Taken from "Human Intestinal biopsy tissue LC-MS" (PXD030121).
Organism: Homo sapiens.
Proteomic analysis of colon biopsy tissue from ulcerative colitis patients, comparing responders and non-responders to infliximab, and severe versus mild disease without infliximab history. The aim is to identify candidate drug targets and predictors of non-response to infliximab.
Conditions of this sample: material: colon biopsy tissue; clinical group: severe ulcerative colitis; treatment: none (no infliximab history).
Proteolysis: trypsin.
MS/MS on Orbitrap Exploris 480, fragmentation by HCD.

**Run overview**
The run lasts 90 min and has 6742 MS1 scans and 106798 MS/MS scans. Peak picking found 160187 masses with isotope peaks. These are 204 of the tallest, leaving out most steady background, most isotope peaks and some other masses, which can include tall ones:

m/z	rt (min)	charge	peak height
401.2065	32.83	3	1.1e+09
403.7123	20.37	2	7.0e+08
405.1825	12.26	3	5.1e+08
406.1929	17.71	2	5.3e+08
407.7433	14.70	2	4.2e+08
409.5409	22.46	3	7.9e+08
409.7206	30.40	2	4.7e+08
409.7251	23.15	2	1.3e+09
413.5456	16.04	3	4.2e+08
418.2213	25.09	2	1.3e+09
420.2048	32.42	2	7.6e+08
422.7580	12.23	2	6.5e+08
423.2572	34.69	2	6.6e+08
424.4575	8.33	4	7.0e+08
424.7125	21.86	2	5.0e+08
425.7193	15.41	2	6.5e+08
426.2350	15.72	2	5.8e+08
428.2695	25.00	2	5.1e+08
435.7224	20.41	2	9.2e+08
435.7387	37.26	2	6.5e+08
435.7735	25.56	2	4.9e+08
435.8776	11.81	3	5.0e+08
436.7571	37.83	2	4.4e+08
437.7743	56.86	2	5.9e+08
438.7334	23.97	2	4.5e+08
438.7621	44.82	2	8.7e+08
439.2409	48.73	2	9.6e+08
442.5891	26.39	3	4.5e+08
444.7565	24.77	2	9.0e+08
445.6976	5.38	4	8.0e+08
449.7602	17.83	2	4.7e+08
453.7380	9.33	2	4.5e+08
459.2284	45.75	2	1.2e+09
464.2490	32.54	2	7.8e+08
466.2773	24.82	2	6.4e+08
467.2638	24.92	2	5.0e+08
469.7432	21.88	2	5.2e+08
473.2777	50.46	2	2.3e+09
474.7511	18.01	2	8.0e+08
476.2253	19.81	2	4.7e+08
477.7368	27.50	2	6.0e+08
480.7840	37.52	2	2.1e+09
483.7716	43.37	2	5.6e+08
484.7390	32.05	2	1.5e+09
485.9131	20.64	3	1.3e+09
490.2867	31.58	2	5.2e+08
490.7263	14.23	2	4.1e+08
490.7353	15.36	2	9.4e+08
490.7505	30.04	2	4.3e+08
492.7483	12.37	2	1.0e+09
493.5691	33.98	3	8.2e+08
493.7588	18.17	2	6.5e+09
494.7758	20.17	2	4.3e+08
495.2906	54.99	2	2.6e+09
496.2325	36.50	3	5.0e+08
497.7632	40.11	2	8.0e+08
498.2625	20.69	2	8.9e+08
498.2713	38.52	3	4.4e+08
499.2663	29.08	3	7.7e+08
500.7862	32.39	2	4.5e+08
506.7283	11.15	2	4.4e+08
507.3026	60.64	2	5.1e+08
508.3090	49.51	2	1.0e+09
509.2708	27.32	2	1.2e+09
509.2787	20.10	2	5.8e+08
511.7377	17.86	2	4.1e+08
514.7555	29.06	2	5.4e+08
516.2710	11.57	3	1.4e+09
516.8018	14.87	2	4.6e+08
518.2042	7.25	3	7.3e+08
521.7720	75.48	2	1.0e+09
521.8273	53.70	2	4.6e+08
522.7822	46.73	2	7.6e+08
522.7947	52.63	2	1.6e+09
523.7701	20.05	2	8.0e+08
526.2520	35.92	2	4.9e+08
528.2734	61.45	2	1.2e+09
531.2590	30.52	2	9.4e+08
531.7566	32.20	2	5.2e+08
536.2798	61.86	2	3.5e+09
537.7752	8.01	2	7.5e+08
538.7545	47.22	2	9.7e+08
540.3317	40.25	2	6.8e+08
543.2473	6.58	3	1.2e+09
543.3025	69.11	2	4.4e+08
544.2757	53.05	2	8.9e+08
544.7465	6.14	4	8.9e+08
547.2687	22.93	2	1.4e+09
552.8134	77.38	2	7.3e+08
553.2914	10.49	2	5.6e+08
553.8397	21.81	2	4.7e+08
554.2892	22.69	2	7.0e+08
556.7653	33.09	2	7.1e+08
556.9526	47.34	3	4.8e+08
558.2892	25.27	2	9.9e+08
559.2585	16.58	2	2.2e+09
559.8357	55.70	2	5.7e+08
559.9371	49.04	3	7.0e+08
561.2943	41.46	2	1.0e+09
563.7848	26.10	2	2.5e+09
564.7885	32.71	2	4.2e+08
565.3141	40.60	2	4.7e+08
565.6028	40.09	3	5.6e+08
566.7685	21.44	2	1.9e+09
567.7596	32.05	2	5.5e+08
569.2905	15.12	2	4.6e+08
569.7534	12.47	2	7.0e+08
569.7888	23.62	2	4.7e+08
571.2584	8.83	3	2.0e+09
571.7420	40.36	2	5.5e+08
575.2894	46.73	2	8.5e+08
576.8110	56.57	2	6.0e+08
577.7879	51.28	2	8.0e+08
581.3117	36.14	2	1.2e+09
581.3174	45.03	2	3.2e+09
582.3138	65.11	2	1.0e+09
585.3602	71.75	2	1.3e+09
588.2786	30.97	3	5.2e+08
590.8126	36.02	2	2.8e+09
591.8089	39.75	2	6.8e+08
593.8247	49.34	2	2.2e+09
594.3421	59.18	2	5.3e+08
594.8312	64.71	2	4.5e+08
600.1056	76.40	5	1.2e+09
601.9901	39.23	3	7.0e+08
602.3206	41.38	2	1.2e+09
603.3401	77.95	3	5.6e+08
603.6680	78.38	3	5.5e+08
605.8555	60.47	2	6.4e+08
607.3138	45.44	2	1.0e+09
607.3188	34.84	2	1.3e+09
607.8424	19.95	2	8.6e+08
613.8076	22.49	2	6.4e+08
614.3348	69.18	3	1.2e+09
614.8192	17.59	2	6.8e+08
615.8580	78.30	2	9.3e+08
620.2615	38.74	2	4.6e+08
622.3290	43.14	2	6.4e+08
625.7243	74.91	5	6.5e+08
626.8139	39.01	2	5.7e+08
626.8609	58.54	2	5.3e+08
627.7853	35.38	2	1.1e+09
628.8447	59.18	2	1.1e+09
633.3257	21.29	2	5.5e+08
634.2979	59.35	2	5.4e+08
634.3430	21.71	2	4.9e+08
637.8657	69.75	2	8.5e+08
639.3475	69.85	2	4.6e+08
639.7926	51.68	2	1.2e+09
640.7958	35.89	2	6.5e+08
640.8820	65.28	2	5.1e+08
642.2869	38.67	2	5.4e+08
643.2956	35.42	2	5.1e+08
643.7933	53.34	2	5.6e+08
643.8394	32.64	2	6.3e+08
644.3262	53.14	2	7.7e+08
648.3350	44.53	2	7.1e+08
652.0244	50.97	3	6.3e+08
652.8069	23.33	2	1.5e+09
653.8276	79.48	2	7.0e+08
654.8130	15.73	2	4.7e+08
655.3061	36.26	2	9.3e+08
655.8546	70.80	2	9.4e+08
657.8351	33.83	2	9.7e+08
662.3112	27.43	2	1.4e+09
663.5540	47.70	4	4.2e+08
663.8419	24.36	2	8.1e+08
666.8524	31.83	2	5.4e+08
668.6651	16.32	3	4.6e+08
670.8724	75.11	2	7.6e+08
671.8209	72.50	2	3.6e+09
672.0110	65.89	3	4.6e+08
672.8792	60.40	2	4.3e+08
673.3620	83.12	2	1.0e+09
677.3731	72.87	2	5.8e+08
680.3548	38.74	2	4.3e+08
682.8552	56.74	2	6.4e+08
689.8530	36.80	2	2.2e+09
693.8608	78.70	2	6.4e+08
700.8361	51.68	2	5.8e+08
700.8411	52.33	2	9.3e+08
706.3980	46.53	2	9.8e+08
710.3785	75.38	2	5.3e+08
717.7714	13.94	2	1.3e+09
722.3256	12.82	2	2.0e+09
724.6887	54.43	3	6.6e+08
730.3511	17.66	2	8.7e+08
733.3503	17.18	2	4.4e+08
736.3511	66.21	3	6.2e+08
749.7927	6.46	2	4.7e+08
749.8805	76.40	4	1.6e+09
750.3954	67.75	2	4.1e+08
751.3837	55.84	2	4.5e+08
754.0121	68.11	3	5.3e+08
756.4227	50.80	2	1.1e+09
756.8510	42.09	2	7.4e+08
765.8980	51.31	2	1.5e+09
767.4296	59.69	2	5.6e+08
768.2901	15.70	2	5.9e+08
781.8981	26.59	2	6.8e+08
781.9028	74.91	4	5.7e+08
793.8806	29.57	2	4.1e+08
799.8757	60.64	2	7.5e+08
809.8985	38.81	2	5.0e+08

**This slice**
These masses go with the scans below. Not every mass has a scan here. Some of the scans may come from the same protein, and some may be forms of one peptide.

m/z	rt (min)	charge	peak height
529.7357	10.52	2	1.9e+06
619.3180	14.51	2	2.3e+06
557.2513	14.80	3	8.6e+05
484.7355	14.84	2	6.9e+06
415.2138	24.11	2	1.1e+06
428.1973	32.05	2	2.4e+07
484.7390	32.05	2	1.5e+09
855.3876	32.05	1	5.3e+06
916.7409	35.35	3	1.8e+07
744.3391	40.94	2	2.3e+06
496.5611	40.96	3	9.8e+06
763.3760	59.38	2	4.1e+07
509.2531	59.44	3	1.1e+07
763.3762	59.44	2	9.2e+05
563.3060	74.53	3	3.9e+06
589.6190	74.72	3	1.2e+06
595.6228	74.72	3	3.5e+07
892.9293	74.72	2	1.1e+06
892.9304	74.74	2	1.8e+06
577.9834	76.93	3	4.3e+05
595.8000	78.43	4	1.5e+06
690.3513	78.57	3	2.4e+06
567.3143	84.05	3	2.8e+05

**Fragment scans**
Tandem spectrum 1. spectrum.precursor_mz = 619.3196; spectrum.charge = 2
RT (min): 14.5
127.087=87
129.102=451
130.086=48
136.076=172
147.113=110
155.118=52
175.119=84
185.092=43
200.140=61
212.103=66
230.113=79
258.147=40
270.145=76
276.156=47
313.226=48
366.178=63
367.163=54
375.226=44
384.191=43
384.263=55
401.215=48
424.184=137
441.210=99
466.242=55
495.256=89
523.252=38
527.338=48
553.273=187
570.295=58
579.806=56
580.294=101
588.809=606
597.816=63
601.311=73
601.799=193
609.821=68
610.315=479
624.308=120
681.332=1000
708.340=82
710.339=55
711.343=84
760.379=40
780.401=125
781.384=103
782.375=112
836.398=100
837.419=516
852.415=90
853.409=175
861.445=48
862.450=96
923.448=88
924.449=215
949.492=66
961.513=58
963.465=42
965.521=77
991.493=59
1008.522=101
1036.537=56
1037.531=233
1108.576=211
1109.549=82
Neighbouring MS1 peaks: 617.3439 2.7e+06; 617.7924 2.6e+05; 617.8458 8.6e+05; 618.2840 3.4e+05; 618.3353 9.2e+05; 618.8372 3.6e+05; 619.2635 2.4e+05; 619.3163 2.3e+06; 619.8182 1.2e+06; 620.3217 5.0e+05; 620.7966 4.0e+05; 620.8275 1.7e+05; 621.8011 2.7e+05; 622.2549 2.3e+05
Interpretation: QTK(carb)GVGASGSFR
Estimated confidence: 0.90
Source protein: Histone H1.0 (H1-0, P07305)
Peak assignments: 175.12 y1, 212.10 b2-H2O, 230.11 b2, 384.19 b3-NH3, 401.22 b3, 441.21 b4-NH3, 466.24 y4, 523.25 b11-H2O^2, 553.27 y5, 610.32 p-H2O^2, 624.31 y6, 681.33 y7, 780.40 y8, 837.42 y9, 991.49 y10-NH3, 1008.52 y10

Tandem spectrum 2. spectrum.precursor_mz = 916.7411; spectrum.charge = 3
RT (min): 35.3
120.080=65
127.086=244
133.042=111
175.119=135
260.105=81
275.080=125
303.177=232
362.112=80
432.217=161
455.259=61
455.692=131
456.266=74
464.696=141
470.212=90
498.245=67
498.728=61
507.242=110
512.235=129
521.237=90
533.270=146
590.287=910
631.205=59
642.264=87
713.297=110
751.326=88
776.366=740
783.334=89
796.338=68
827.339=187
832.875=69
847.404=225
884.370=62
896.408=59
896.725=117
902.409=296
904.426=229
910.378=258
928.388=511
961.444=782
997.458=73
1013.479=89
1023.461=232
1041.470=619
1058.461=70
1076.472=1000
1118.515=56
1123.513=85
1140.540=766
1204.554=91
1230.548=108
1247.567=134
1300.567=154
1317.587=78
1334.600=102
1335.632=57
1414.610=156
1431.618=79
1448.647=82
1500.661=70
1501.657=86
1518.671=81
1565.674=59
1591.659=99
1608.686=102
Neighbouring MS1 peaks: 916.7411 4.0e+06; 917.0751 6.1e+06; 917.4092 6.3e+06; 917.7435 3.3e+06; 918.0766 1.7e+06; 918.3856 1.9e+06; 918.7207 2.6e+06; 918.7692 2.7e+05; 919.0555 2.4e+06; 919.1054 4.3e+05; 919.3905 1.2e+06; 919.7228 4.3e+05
Interpretation: FNAHGDANTIVC(cam)NSK(carb)DGGAWGTEQR
Estimated confidence: 0.90
Source protein: Galectin-1 (LGALS1, P09382)
Peak assignments: 120.08 imm(F), 133.04 imm(C(cam)), 175.12 y1, 260.11 int. VC(cam), 275.08 int. C(cam)N, 303.18 y2, 362.11 int. C(cam)NS, 432.22 y3, 455.69 b9-H2O^2, 464.70 b9^2, 470.21 b4, 512.24 b10-H2O^2, 521.24 b10^2, 533.27 y4, 590.29 y5, 642.26 b6, 713.30 b7, 751.33 b14^2, 776.37 y6, 827.34 b8, 847.40 y7, 902.41 y16-NH3^2, 904.43 y8, 910.38 b9-H2O, 928.39 b9, 961.44 y9, 1013.48 a10, 1023.46 b10-H2O, 1041.47 b10, 1058.46 y10-H2O, 1076.47 y10, 1123.51 b11-NH3, 1140.54 b11, 1230.55 y11-NH3, 1247.57 y11, 1300.57 b12, 1317.59 y12-NH3, 1334.60 y12, 1414.61 b13, 1431.62 y13-NH3, 1448.65 y13, 1501.66 b14, 1591.66 y14-NH3, 1608.69 y14

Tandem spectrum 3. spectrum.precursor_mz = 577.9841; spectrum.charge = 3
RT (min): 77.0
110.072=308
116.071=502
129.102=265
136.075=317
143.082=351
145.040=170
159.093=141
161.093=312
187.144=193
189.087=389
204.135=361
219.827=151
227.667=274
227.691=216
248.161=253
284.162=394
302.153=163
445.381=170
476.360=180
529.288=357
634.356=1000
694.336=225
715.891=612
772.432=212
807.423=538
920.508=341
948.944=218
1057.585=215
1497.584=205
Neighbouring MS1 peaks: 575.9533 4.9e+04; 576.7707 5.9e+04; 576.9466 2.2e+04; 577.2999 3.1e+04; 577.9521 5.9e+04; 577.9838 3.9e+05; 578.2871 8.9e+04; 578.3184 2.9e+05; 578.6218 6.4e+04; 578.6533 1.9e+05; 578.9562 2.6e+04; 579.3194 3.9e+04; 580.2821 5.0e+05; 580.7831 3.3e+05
Interpretation: STLYPLHILFVEDGK
Estimated confidence: 0.99
Source protein: AP-1 complex subunit beta-1 (AP1B1, Q10567)
Peak assignments: 110.07 imm(H), 129.10 y1-H2O, 136.08 imm(Y), 161.09 a2, 189.09 b2, 204.14 y2, 284.16 b3-H2O, 529.29 y9^2, 634.36 y11^2, 694.34 y6, 715.89 y12^2, 772.43 y13^2, 807.42 y7, 920.51 y8

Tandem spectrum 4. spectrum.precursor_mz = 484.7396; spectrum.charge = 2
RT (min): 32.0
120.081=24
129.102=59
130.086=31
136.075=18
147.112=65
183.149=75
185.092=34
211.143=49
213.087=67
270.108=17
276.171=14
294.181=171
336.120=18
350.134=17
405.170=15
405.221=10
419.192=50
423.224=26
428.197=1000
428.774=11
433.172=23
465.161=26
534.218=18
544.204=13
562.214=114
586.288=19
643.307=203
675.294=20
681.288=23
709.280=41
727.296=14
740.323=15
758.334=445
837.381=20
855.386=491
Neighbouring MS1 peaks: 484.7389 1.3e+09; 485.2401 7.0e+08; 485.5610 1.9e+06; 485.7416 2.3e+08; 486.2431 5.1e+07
Interpretation: LPDGYEFK
Estimated confidence: 0.99
Source protein: Galectin-1 (LGALS1, P09382)
Peak assignments: 120.08 imm(F), 129.10 y1-H2O, 130.09 y1-NH3, 136.08 imm(Y), 147.11 y1, 183.15 a2, 185.09 int. PD-CO, 211.14 b2, 213.09 int. PD, 270.11 int. PDG, 276.17 y2-H2O, 294.18 y2, 336.12 int. DGY, 350.13 int. GYE, 419.19 y7-H2O^2, 423.22 y3, 428.20 y7^2, 433.17 int. PDGY, 465.16 int. DGYE, 562.21 int. PDGYE, 586.29 y4, 643.31 y5, 675.29 b6, 709.28 int. PDGYEF, 740.32 y6-H2O, 758.33 y6, 837.38 y7-H2O, 855.39 y7

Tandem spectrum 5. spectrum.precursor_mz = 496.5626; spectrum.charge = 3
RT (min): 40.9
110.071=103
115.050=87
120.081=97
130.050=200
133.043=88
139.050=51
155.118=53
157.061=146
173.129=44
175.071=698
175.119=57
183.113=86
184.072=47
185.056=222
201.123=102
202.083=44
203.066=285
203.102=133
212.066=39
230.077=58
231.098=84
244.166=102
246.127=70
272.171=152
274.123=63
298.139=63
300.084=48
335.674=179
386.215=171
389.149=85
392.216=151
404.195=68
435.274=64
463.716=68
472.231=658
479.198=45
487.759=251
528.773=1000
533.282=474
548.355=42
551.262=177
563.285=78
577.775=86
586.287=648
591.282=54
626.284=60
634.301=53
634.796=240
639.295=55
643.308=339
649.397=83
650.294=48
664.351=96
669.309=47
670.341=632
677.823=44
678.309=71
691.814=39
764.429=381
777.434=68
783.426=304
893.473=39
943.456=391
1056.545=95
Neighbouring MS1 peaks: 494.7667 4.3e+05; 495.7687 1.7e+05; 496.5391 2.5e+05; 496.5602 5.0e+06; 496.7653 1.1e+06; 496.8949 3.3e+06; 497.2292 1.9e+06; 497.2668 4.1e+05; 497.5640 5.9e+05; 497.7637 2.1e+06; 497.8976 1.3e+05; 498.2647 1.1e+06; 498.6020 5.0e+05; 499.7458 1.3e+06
Interpretation: DSNN(deam)LC(cam)LHFNPR
Estimated confidence: 0.85
Close rivals: DSN(deam)NLC(cam)LHFNPR - 0.10
Source protein: Galectin-1 (LGALS1, P09382)
Peak assignments, taking the likeliest candidate: 110.07 imm(H), 120.08 imm(F), 133.04 imm(C(cam)), 175.07 a2, 175.12 y1, 184.07 int. SN-H2O, 185.06 b2-H2O, 202.08 int. SN, 203.07 b2, 230.08 int. NN(deam), 246.13 int. LC(cam)-CO, 272.17 y2, 274.12 int. LC(cam), 300.08 b3-NH3, 335.67 y5^2, 386.22 y3, 389.15 int. N(deam)LC(cam), 392.22 y6^2, 463.72 y7-NH3^2, 472.23 y7^2, 528.77 y8^2, 533.28 y4, 577.78 y9-NH3^2, 586.29 y9^2, 634.80 y10-NH3^2, 643.31 y10^2, 670.34 y5, 677.82 y11-H2O^2, 678.31 y11-NH3^2, 783.43 y6, 943.46 y7, 1056.55 y8

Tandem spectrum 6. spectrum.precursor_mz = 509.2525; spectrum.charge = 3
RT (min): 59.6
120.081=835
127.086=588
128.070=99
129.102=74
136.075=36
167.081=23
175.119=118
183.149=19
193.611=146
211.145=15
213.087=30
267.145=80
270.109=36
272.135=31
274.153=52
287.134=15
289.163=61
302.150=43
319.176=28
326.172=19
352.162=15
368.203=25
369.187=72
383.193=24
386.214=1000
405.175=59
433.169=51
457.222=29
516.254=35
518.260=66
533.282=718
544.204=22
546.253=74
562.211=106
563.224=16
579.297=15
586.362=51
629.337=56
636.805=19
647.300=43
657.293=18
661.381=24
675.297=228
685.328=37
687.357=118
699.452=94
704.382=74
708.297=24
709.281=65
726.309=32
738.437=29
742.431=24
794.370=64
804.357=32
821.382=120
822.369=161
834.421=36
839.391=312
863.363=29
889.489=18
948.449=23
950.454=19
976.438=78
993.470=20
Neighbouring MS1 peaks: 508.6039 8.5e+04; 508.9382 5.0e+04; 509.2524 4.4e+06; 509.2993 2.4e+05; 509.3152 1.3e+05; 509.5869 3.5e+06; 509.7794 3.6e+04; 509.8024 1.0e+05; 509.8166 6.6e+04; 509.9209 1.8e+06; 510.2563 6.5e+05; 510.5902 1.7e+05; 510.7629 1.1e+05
Relative to scan 4, the neutral mass is about 557.27 Da heavier. Shared peaks include scan 4's b2 and b6. Shifted by that mass: scan 4's y1 to 704.38 (y5 here).
Interpretation: LPDGYEFK(carb)FPNR
Estimated confidence: 0.90
Source protein: Galectin-1 (LGALS1, P09382)
Peak assignments: 120.08 imm(F), 136.08 imm(Y), 175.12 y1, 183.15 a2, 193.61 y3^2, 211.15 b2, 213.09 int. PD, 267.15 y4^2, 270.11 int. PDG, 272.14 y2-NH3, 289.16 y2, 319.18 int. FK(carb), 326.17 b3, 368.20 y3-H2O, 369.19 y3-NH3, 383.19 b4, 386.21 y3, 433.17 int. PDGY, 516.25 y4-NH3, 518.26 a5, 533.28 y4, 546.25 b5, 562.21 int. PDGYE, 647.30 a6, 657.29 b6-H2O, 675.30 b6, 687.36 y5-NH3, 704.38 y5, 709.28 int. PDGYEF, 794.37 a7, 804.36 b7-H2O, 822.37 b7, 834.42 y6-NH3, 976.44 b8-NH3, 993.47 b8

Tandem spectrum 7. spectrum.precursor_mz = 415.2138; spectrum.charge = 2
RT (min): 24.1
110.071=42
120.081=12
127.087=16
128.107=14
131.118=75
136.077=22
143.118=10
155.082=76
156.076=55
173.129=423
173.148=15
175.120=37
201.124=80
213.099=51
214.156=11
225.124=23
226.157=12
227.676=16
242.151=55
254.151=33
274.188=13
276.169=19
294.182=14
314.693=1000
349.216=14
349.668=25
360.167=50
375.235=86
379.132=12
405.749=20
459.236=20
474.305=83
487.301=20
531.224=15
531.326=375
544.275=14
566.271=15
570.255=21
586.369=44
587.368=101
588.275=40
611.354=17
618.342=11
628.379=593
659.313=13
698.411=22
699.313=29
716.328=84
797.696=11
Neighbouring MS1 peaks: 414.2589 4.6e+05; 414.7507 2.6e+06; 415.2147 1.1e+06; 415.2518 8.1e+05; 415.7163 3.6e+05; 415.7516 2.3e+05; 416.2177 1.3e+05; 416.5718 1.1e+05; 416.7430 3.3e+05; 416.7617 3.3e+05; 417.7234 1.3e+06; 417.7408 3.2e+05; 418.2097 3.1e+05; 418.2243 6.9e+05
Interpretation: LQEVFGH
Estimated confidence: 0.90
Source protein: Arginine--tRNA ligase, cytoplasmic (RARS1, P54136)
Peak assignments: 110.07 imm(H), 120.08 imm(F), 156.08 y1, 213.10 y2, 214.16 a2, 225.12 b2-NH3, 242.15 b2, 349.67 y6-H2O^2, 360.17 y3, 459.24 y4, 588.28 y5, 699.31 y6-NH3, 716.33 y6

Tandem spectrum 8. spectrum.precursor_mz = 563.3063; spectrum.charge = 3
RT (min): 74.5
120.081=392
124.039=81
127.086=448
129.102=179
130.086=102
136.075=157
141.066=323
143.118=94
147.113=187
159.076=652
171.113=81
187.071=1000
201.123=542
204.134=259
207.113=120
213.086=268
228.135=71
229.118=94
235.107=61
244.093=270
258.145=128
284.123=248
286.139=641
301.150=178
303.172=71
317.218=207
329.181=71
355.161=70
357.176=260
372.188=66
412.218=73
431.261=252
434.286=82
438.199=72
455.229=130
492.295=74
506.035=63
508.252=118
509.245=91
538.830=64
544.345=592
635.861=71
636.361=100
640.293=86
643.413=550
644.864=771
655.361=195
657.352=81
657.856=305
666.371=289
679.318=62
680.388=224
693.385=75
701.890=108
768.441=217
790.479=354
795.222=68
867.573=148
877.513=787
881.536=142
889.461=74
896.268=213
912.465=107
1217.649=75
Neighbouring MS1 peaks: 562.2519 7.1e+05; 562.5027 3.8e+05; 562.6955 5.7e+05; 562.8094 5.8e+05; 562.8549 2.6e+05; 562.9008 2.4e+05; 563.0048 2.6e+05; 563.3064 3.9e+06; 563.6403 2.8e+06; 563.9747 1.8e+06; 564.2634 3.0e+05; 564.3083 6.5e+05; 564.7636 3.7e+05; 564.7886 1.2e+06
Interpretation: GEVAPDAK(carb)SFVLNLGK
Estimated confidence: 0.90
Source protein: Galectin-1 (LGALS1, P09382)
Peak assignments: 120.08 imm(F), 129.10 y1-H2O, 130.09 y1-NH3, 143.12 int. VA-CO, 147.11 y1, 159.08 a2, 171.11 int. VA, 187.07 b2, 201.12 int. EV-CO, 204.13 y2, 207.11 int. SF-CO, 213.09 int. PD, 228.14 int. LN, 229.12 int. EV, 235.11 int. SF, 258.15 a3, 284.12 int. APD, 286.14 b3, 317.22 y3, 329.18 a4, 355.16 int. APDA, 357.18 b4, 431.26 y4, 544.35 y5, 640.29 b7, 643.41 y6, 657.86 y12-NH3^2, 666.37 y12^2, 701.89 y13^2, 790.48 y7, 877.51 y8, 1217.65 y11-NH3

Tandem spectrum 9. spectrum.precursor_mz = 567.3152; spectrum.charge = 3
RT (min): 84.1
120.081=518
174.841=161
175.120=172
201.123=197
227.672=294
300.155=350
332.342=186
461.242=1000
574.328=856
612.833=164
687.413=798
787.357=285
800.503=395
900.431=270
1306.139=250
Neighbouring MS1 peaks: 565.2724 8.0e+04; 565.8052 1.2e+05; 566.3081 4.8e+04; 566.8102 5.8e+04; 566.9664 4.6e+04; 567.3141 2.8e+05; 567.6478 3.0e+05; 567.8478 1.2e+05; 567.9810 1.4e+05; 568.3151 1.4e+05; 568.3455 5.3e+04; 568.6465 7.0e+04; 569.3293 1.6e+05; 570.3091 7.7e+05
Interpretation: LDAMPVC(cam)LLLLGTQR
Estimated confidence: 0.99
Source protein: Vacuolar fusion protein MON1 homolog B (MON1B, Q7L1V2)
Peak assignments: 175.12 y1, 201.12 a2, 300.16 b3, 461.24 y4, 574.33 y5, 687.41 y6, 787.36 b7, 800.50 y7, 900.43 b8

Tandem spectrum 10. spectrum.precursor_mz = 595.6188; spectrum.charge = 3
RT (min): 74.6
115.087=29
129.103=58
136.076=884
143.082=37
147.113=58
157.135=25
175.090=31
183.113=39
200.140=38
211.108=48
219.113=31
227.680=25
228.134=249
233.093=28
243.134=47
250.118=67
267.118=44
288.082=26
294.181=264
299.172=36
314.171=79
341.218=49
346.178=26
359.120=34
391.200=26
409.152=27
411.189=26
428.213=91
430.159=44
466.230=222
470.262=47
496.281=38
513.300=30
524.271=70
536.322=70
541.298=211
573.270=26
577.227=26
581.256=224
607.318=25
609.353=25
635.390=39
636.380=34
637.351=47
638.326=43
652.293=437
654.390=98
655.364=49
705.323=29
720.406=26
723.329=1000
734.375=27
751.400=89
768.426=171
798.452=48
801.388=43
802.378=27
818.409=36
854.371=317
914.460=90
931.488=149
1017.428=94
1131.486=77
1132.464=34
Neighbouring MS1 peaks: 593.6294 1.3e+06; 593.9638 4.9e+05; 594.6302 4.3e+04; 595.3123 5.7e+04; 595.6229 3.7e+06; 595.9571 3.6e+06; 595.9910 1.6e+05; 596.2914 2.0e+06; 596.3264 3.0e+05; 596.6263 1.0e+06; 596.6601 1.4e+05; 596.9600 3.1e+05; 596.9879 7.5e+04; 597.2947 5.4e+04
Interpretation: LNLEAINYMAADGDFK
Estimated confidence: 0.99
Source protein: Galectin-1 (LGALS1, P09382)
Peak assignments: 115.09 int. AA-CO, 129.10 y1-H2O, 136.08 imm(Y), 143.08 int. AA, 147.11 y1, 200.14 a2, 211.11 b2-NH3, 228.13 b2, 243.13 int. LE, 288.08 int. DGD, 294.18 y2, 299.17 int. AIN, 314.17 int. LEA, 341.22 b3, 359.12 int. ADGD, 391.20 y3-H2O, 409.15 int. NYM, 428.21 int. NLEA, 466.23 y4, 470.26 b4, 513.30 a5, 524.27 b5-NH3, 541.30 b5, 581.26 y5, 637.35 b6-NH3, 652.29 y6, 705.32 y7-H2O, 723.33 y7, 751.40 b7-NH3, 768.43 b7, 854.37 y8, 914.46 b8-NH3, 931.49 b8, 1017.43 y9, 1131.49 y10

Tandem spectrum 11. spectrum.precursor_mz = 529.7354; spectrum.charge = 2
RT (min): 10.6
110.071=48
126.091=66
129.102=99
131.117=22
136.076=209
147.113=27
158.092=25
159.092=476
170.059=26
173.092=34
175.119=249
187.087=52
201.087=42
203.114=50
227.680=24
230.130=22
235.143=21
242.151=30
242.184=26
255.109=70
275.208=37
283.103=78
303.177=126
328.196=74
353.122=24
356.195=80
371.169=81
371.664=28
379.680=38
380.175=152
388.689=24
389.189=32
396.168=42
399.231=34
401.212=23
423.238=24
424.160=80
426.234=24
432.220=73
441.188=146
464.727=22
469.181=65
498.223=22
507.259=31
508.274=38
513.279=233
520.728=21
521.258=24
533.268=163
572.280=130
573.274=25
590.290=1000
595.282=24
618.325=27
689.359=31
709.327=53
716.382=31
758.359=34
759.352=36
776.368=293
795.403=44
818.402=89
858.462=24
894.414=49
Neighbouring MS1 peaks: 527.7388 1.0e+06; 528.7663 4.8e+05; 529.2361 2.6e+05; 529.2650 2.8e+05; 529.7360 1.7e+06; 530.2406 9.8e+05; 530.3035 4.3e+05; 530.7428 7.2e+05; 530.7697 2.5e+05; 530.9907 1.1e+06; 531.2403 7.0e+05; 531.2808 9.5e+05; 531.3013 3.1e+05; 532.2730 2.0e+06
Against scan 2, the neutral mass is about 1689.75 Da lighter. The peaks in common include that scan's y1, y2, y3, y4, y5 and y6.
Interpretation: D(-h2o)GGAWGTEQR
Estimated confidence: 0.85
Close rivals: anything else - 0.15
Source protein: Galectin-1 (LGALS1, P09382)
Peak assignments: 158.09 y1-NH3, 159.09 imm(W), 175.12 y1, 255.11 a4, 283.10 b4, 303.18 y2, 379.68 y6-H2O^2, 380.18 y6-NH3^2, 388.69 y6^2, 432.22 y3, 441.19 a5, 469.18 b5, 520.73 p-H2O^2, 533.27 y4, 572.28 y5-H2O, 590.29 y5, 758.36 y6-H2O, 776.37 y6

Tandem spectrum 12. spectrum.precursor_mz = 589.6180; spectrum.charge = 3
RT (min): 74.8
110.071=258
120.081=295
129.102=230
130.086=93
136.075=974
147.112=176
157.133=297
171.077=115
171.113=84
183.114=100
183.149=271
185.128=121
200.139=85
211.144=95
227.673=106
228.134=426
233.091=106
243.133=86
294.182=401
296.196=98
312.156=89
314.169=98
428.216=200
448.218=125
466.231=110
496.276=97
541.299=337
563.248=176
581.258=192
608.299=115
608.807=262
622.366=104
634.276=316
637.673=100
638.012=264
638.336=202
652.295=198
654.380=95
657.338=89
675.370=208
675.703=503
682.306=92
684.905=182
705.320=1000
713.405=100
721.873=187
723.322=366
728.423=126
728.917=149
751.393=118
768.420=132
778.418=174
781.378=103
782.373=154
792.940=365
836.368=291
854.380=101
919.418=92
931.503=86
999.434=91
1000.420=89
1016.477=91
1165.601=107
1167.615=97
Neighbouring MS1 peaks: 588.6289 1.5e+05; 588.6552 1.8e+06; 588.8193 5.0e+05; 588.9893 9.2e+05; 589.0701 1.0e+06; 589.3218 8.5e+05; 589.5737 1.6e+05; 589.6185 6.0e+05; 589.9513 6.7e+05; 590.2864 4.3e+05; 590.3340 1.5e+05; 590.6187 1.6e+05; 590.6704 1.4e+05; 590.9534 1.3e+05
Interpretation: not identified

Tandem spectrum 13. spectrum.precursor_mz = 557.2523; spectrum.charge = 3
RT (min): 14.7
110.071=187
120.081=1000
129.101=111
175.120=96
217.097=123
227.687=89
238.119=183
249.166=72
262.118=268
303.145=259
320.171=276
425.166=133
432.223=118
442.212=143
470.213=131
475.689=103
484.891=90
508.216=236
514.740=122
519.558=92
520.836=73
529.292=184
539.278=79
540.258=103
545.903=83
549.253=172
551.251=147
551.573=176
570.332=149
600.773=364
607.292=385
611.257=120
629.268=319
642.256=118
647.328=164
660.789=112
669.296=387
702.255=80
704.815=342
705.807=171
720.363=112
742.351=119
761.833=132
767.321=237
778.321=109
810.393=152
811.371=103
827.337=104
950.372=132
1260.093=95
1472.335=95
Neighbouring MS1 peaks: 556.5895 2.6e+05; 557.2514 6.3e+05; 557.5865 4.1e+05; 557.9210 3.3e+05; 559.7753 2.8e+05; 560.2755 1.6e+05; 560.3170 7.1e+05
Interpretation: none found

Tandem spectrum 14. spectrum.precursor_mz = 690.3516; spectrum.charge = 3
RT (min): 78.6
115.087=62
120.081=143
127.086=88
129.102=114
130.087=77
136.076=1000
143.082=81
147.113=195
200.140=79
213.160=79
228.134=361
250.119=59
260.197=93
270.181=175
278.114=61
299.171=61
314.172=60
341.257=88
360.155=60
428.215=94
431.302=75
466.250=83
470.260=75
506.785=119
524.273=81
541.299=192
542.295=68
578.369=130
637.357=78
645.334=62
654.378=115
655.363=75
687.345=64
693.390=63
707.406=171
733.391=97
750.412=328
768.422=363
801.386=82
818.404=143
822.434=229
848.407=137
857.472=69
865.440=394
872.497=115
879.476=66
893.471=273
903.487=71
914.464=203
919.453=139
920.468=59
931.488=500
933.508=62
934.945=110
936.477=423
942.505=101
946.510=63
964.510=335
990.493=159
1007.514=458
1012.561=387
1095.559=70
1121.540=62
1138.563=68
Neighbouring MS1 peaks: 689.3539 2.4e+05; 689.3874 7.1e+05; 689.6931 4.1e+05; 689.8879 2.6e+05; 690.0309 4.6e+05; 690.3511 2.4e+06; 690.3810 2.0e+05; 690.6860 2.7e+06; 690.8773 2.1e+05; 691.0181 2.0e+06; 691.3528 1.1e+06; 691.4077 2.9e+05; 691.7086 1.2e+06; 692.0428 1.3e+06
Compared with scan 10, this peptide measures about 284.20 Da heavier. Shared peaks include scan 10's b2, b4, b5, b7, b8 and y1. Moved by the same mass: scan 10's y2 to 578.37 (y4 here), y4 to 750.41 (y6 here), y5 to 865.44 (y7 here), y6 to 936.48 (y8 here), y7 to 1007.51 (y9 here).
Interpretation: LNLEAINYMAADGDFK(carb)IK
Estimated confidence: 0.90
Source protein: Galectin-1 (LGALS1, P09382)
Peak assignments: 115.09 int. AA-CO, 120.08 imm(F), 129.10 y1-H2O, 130.09 y1-NH3, 136.08 imm(Y), 143.08 int. AA, 147.11 y1, 200.14 a2, 228.13 b2, 250.12 int. NY-CO, 260.20 y2, 278.11 int. NY, 299.17 int. AIN, 314.17 int. LEA, 428.22 int. NLEA, 431.30 y3, 470.26 b4, 524.27 b5-NH3, 541.30 b5, 578.37 y4, 637.36 b6-NH3, 654.38 b6, 693.39 y5, 733.39 y6-NH3, 750.41 y6, 768.42 b7, 848.41 y7-NH3, 865.44 y7, 903.49 a8, 914.46 b8-NH3, 919.45 y8-NH3, 931.49 b8, 936.48 y8, 990.49 y9-NH3, 1007.51 y9, 1121.54 y10-NH3, 1138.56 y10

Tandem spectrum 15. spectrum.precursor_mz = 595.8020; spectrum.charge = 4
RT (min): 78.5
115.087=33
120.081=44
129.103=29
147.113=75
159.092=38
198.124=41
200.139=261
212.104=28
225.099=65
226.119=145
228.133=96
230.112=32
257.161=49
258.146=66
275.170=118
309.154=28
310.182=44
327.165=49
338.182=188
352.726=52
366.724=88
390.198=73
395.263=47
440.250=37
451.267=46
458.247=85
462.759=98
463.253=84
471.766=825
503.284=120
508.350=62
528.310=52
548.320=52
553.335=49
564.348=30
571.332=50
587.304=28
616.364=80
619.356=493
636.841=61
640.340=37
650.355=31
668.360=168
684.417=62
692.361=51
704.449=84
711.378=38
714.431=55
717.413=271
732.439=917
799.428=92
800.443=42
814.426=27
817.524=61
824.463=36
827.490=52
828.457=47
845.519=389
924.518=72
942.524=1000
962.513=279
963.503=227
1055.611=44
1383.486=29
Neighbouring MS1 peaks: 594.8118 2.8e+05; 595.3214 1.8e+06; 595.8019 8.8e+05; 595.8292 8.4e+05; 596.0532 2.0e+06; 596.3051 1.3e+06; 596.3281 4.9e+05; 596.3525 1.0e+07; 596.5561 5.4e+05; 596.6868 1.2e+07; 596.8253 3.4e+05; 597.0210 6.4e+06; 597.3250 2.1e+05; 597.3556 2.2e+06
Interpretation: LNHVGDWGTQFGMLIAHLQDK
Estimated confidence: 0.75
Close rivals: LNHVGDWGTQFGMLIAHLDQK - 0.15
Source protein: Arginine--tRNA ligase, cytoplasmic (RARS1, P54136), if the peptide is right
Peak assignments, taking the likeliest candidate: 120.08 imm(F), 129.10 y1-H2O, 147.11 y1, 159.09 imm(W), 200.14 a2, 228.13 b2, 390.20 y3, 503.28 y4, 636.84 y11^2, 640.34 y5, 692.36 y12-NH3^2, 711.38 y6, 824.46 y7

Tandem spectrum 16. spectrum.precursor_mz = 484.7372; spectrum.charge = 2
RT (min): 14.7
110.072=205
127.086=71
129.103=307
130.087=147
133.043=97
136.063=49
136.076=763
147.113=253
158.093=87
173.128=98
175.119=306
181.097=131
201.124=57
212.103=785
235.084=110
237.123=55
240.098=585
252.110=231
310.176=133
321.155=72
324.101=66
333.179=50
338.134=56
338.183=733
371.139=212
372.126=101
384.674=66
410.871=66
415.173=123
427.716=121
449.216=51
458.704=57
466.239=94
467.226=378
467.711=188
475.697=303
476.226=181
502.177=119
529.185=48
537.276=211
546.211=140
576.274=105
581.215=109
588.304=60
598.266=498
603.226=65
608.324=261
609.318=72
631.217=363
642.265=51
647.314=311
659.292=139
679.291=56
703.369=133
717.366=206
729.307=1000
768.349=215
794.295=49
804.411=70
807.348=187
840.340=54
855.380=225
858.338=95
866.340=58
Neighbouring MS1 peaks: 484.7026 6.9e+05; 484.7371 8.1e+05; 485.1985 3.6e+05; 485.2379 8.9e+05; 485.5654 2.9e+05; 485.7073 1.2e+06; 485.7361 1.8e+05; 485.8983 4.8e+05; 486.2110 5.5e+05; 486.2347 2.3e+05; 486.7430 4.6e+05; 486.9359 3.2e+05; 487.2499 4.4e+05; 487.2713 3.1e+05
Interpretation: NHYMLYK
Estimated confidence: 0.99
Source protein: Integrin beta-5 (ITGB5, P18084)
Peak assignments: 110.07 imm(H), 129.10 y1-H2O, 130.09 y1-NH3, 136.08 imm(Y), 147.11 y1, 235.08 b2-NH3, 252.11 b2, 310.18 y2, 415.17 b3, 427.72 y6^2, 476.23 p-NH3^2, 529.19 b4-NH3, 537.28 y4-NH3, 546.21 b4, 642.27 b5-NH3, 659.29 b5, 717.37 y5
Probable co-eluting peptide: YC(cam)AGWADK (2+, m/z 485.71): 324.10 b2, 333.18 y3, 576.27 y5, 647.31 y6, 807.35 y7

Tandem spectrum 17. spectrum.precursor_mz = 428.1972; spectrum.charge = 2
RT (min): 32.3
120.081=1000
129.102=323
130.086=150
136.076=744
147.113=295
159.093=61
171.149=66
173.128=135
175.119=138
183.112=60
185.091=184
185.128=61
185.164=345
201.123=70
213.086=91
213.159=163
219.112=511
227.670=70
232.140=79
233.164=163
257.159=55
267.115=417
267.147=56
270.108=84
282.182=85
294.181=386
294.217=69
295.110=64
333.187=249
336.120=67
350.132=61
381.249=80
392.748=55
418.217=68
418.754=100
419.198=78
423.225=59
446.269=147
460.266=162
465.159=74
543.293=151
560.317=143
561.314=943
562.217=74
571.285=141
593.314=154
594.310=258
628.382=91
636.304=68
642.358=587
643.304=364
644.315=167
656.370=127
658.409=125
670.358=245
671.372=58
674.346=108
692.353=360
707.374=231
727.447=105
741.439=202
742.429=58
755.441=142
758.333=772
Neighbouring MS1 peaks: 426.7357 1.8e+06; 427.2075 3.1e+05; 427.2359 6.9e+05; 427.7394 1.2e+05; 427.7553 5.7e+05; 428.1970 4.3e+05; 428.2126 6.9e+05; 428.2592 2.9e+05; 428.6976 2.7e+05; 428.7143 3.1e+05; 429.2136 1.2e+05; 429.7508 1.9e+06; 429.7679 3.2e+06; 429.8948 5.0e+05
Compared with scan 4, the neutral mass is about 113.08 Da lighter. The two peak together, so the shorter may have broken off the longer in the ion source. Shared peaks include that scan's y1, y2, y3, y5 and y6. Moved by the same mass: scan 4's b6 to 562.22 (b5 here).
Interpretation: PDGYEFK
Estimated confidence: 0.99
Source protein: Galectin-1 (LGALS1, P09382)
Peak assignments: 120.08 imm(F), 129.10 y1-H2O, 130.09 y1-NH3, 136.08 imm(Y), 147.11 y1, 185.09 a2, 213.09 b2, 270.11 b3, 294.18 y2, 336.12 int. DGY, 350.13 int. GYE, 423.23 y3, 465.16 int. DGYE, 562.22 b5, 643.30 y5, 758.33 y6

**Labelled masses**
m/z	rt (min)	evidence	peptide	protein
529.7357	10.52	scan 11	D(-h2o)GGAWGTEQR	LGALS1
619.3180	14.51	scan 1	QTK(carb)GVGASGSFR	H1-0
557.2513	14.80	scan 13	unassigned	-
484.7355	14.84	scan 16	NHYMLYK	ITGB5
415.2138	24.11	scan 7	LQEVFGH	RARS1
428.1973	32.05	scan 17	PDGYEFK	LGALS1
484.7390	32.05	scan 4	LPDGYEFK	LGALS1
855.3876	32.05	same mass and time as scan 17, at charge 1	PDGYEFK	LGALS1
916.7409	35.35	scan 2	FNAHGDANTIVC(cam)NSK(carb)DGGAWGTEQR	LGALS1
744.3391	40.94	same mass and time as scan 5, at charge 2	DSNN(deam)LC(cam)LHFNPR (site uncertain)	LGALS1
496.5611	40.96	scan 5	DSNN(deam)LC(cam)LHFNPR (site uncertain)	LGALS1
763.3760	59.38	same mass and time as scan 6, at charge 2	LPDGYEFK(carb)FPNR	LGALS1
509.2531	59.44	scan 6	LPDGYEFK(carb)FPNR	LGALS1
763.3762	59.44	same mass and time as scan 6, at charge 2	LPDGYEFK(carb)FPNR	LGALS1
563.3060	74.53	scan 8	GEVAPDAK(carb)SFVLNLGK	LGALS1
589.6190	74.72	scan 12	unassigned	-
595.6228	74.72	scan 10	LNLEAINYMAADGDFK	LGALS1
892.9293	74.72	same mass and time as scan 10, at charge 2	LNLEAINYMAADGDFK	LGALS1
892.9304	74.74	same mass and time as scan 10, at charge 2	LNLEAINYMAADGDFK	LGALS1
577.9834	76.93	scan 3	STLYPLHILFVEDGK	AP1B1
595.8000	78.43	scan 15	LNHVGDWGTQFGMLIAHLQDK (uncertain)	RARS1, if the peptide is right
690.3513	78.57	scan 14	LNLEAINYMAADGDFK(carb)IK	LGALS1
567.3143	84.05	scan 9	LDAMPVC(cam)LLLLGTQR	MON1B

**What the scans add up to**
- Scans 2, 4, 5, 6, 8, 10, 11, 14 and 17: 9 peptides of Galectin-1 (LGALS1, P09382). These scans cover residues 22-74 and 101-130 of its 135 residues.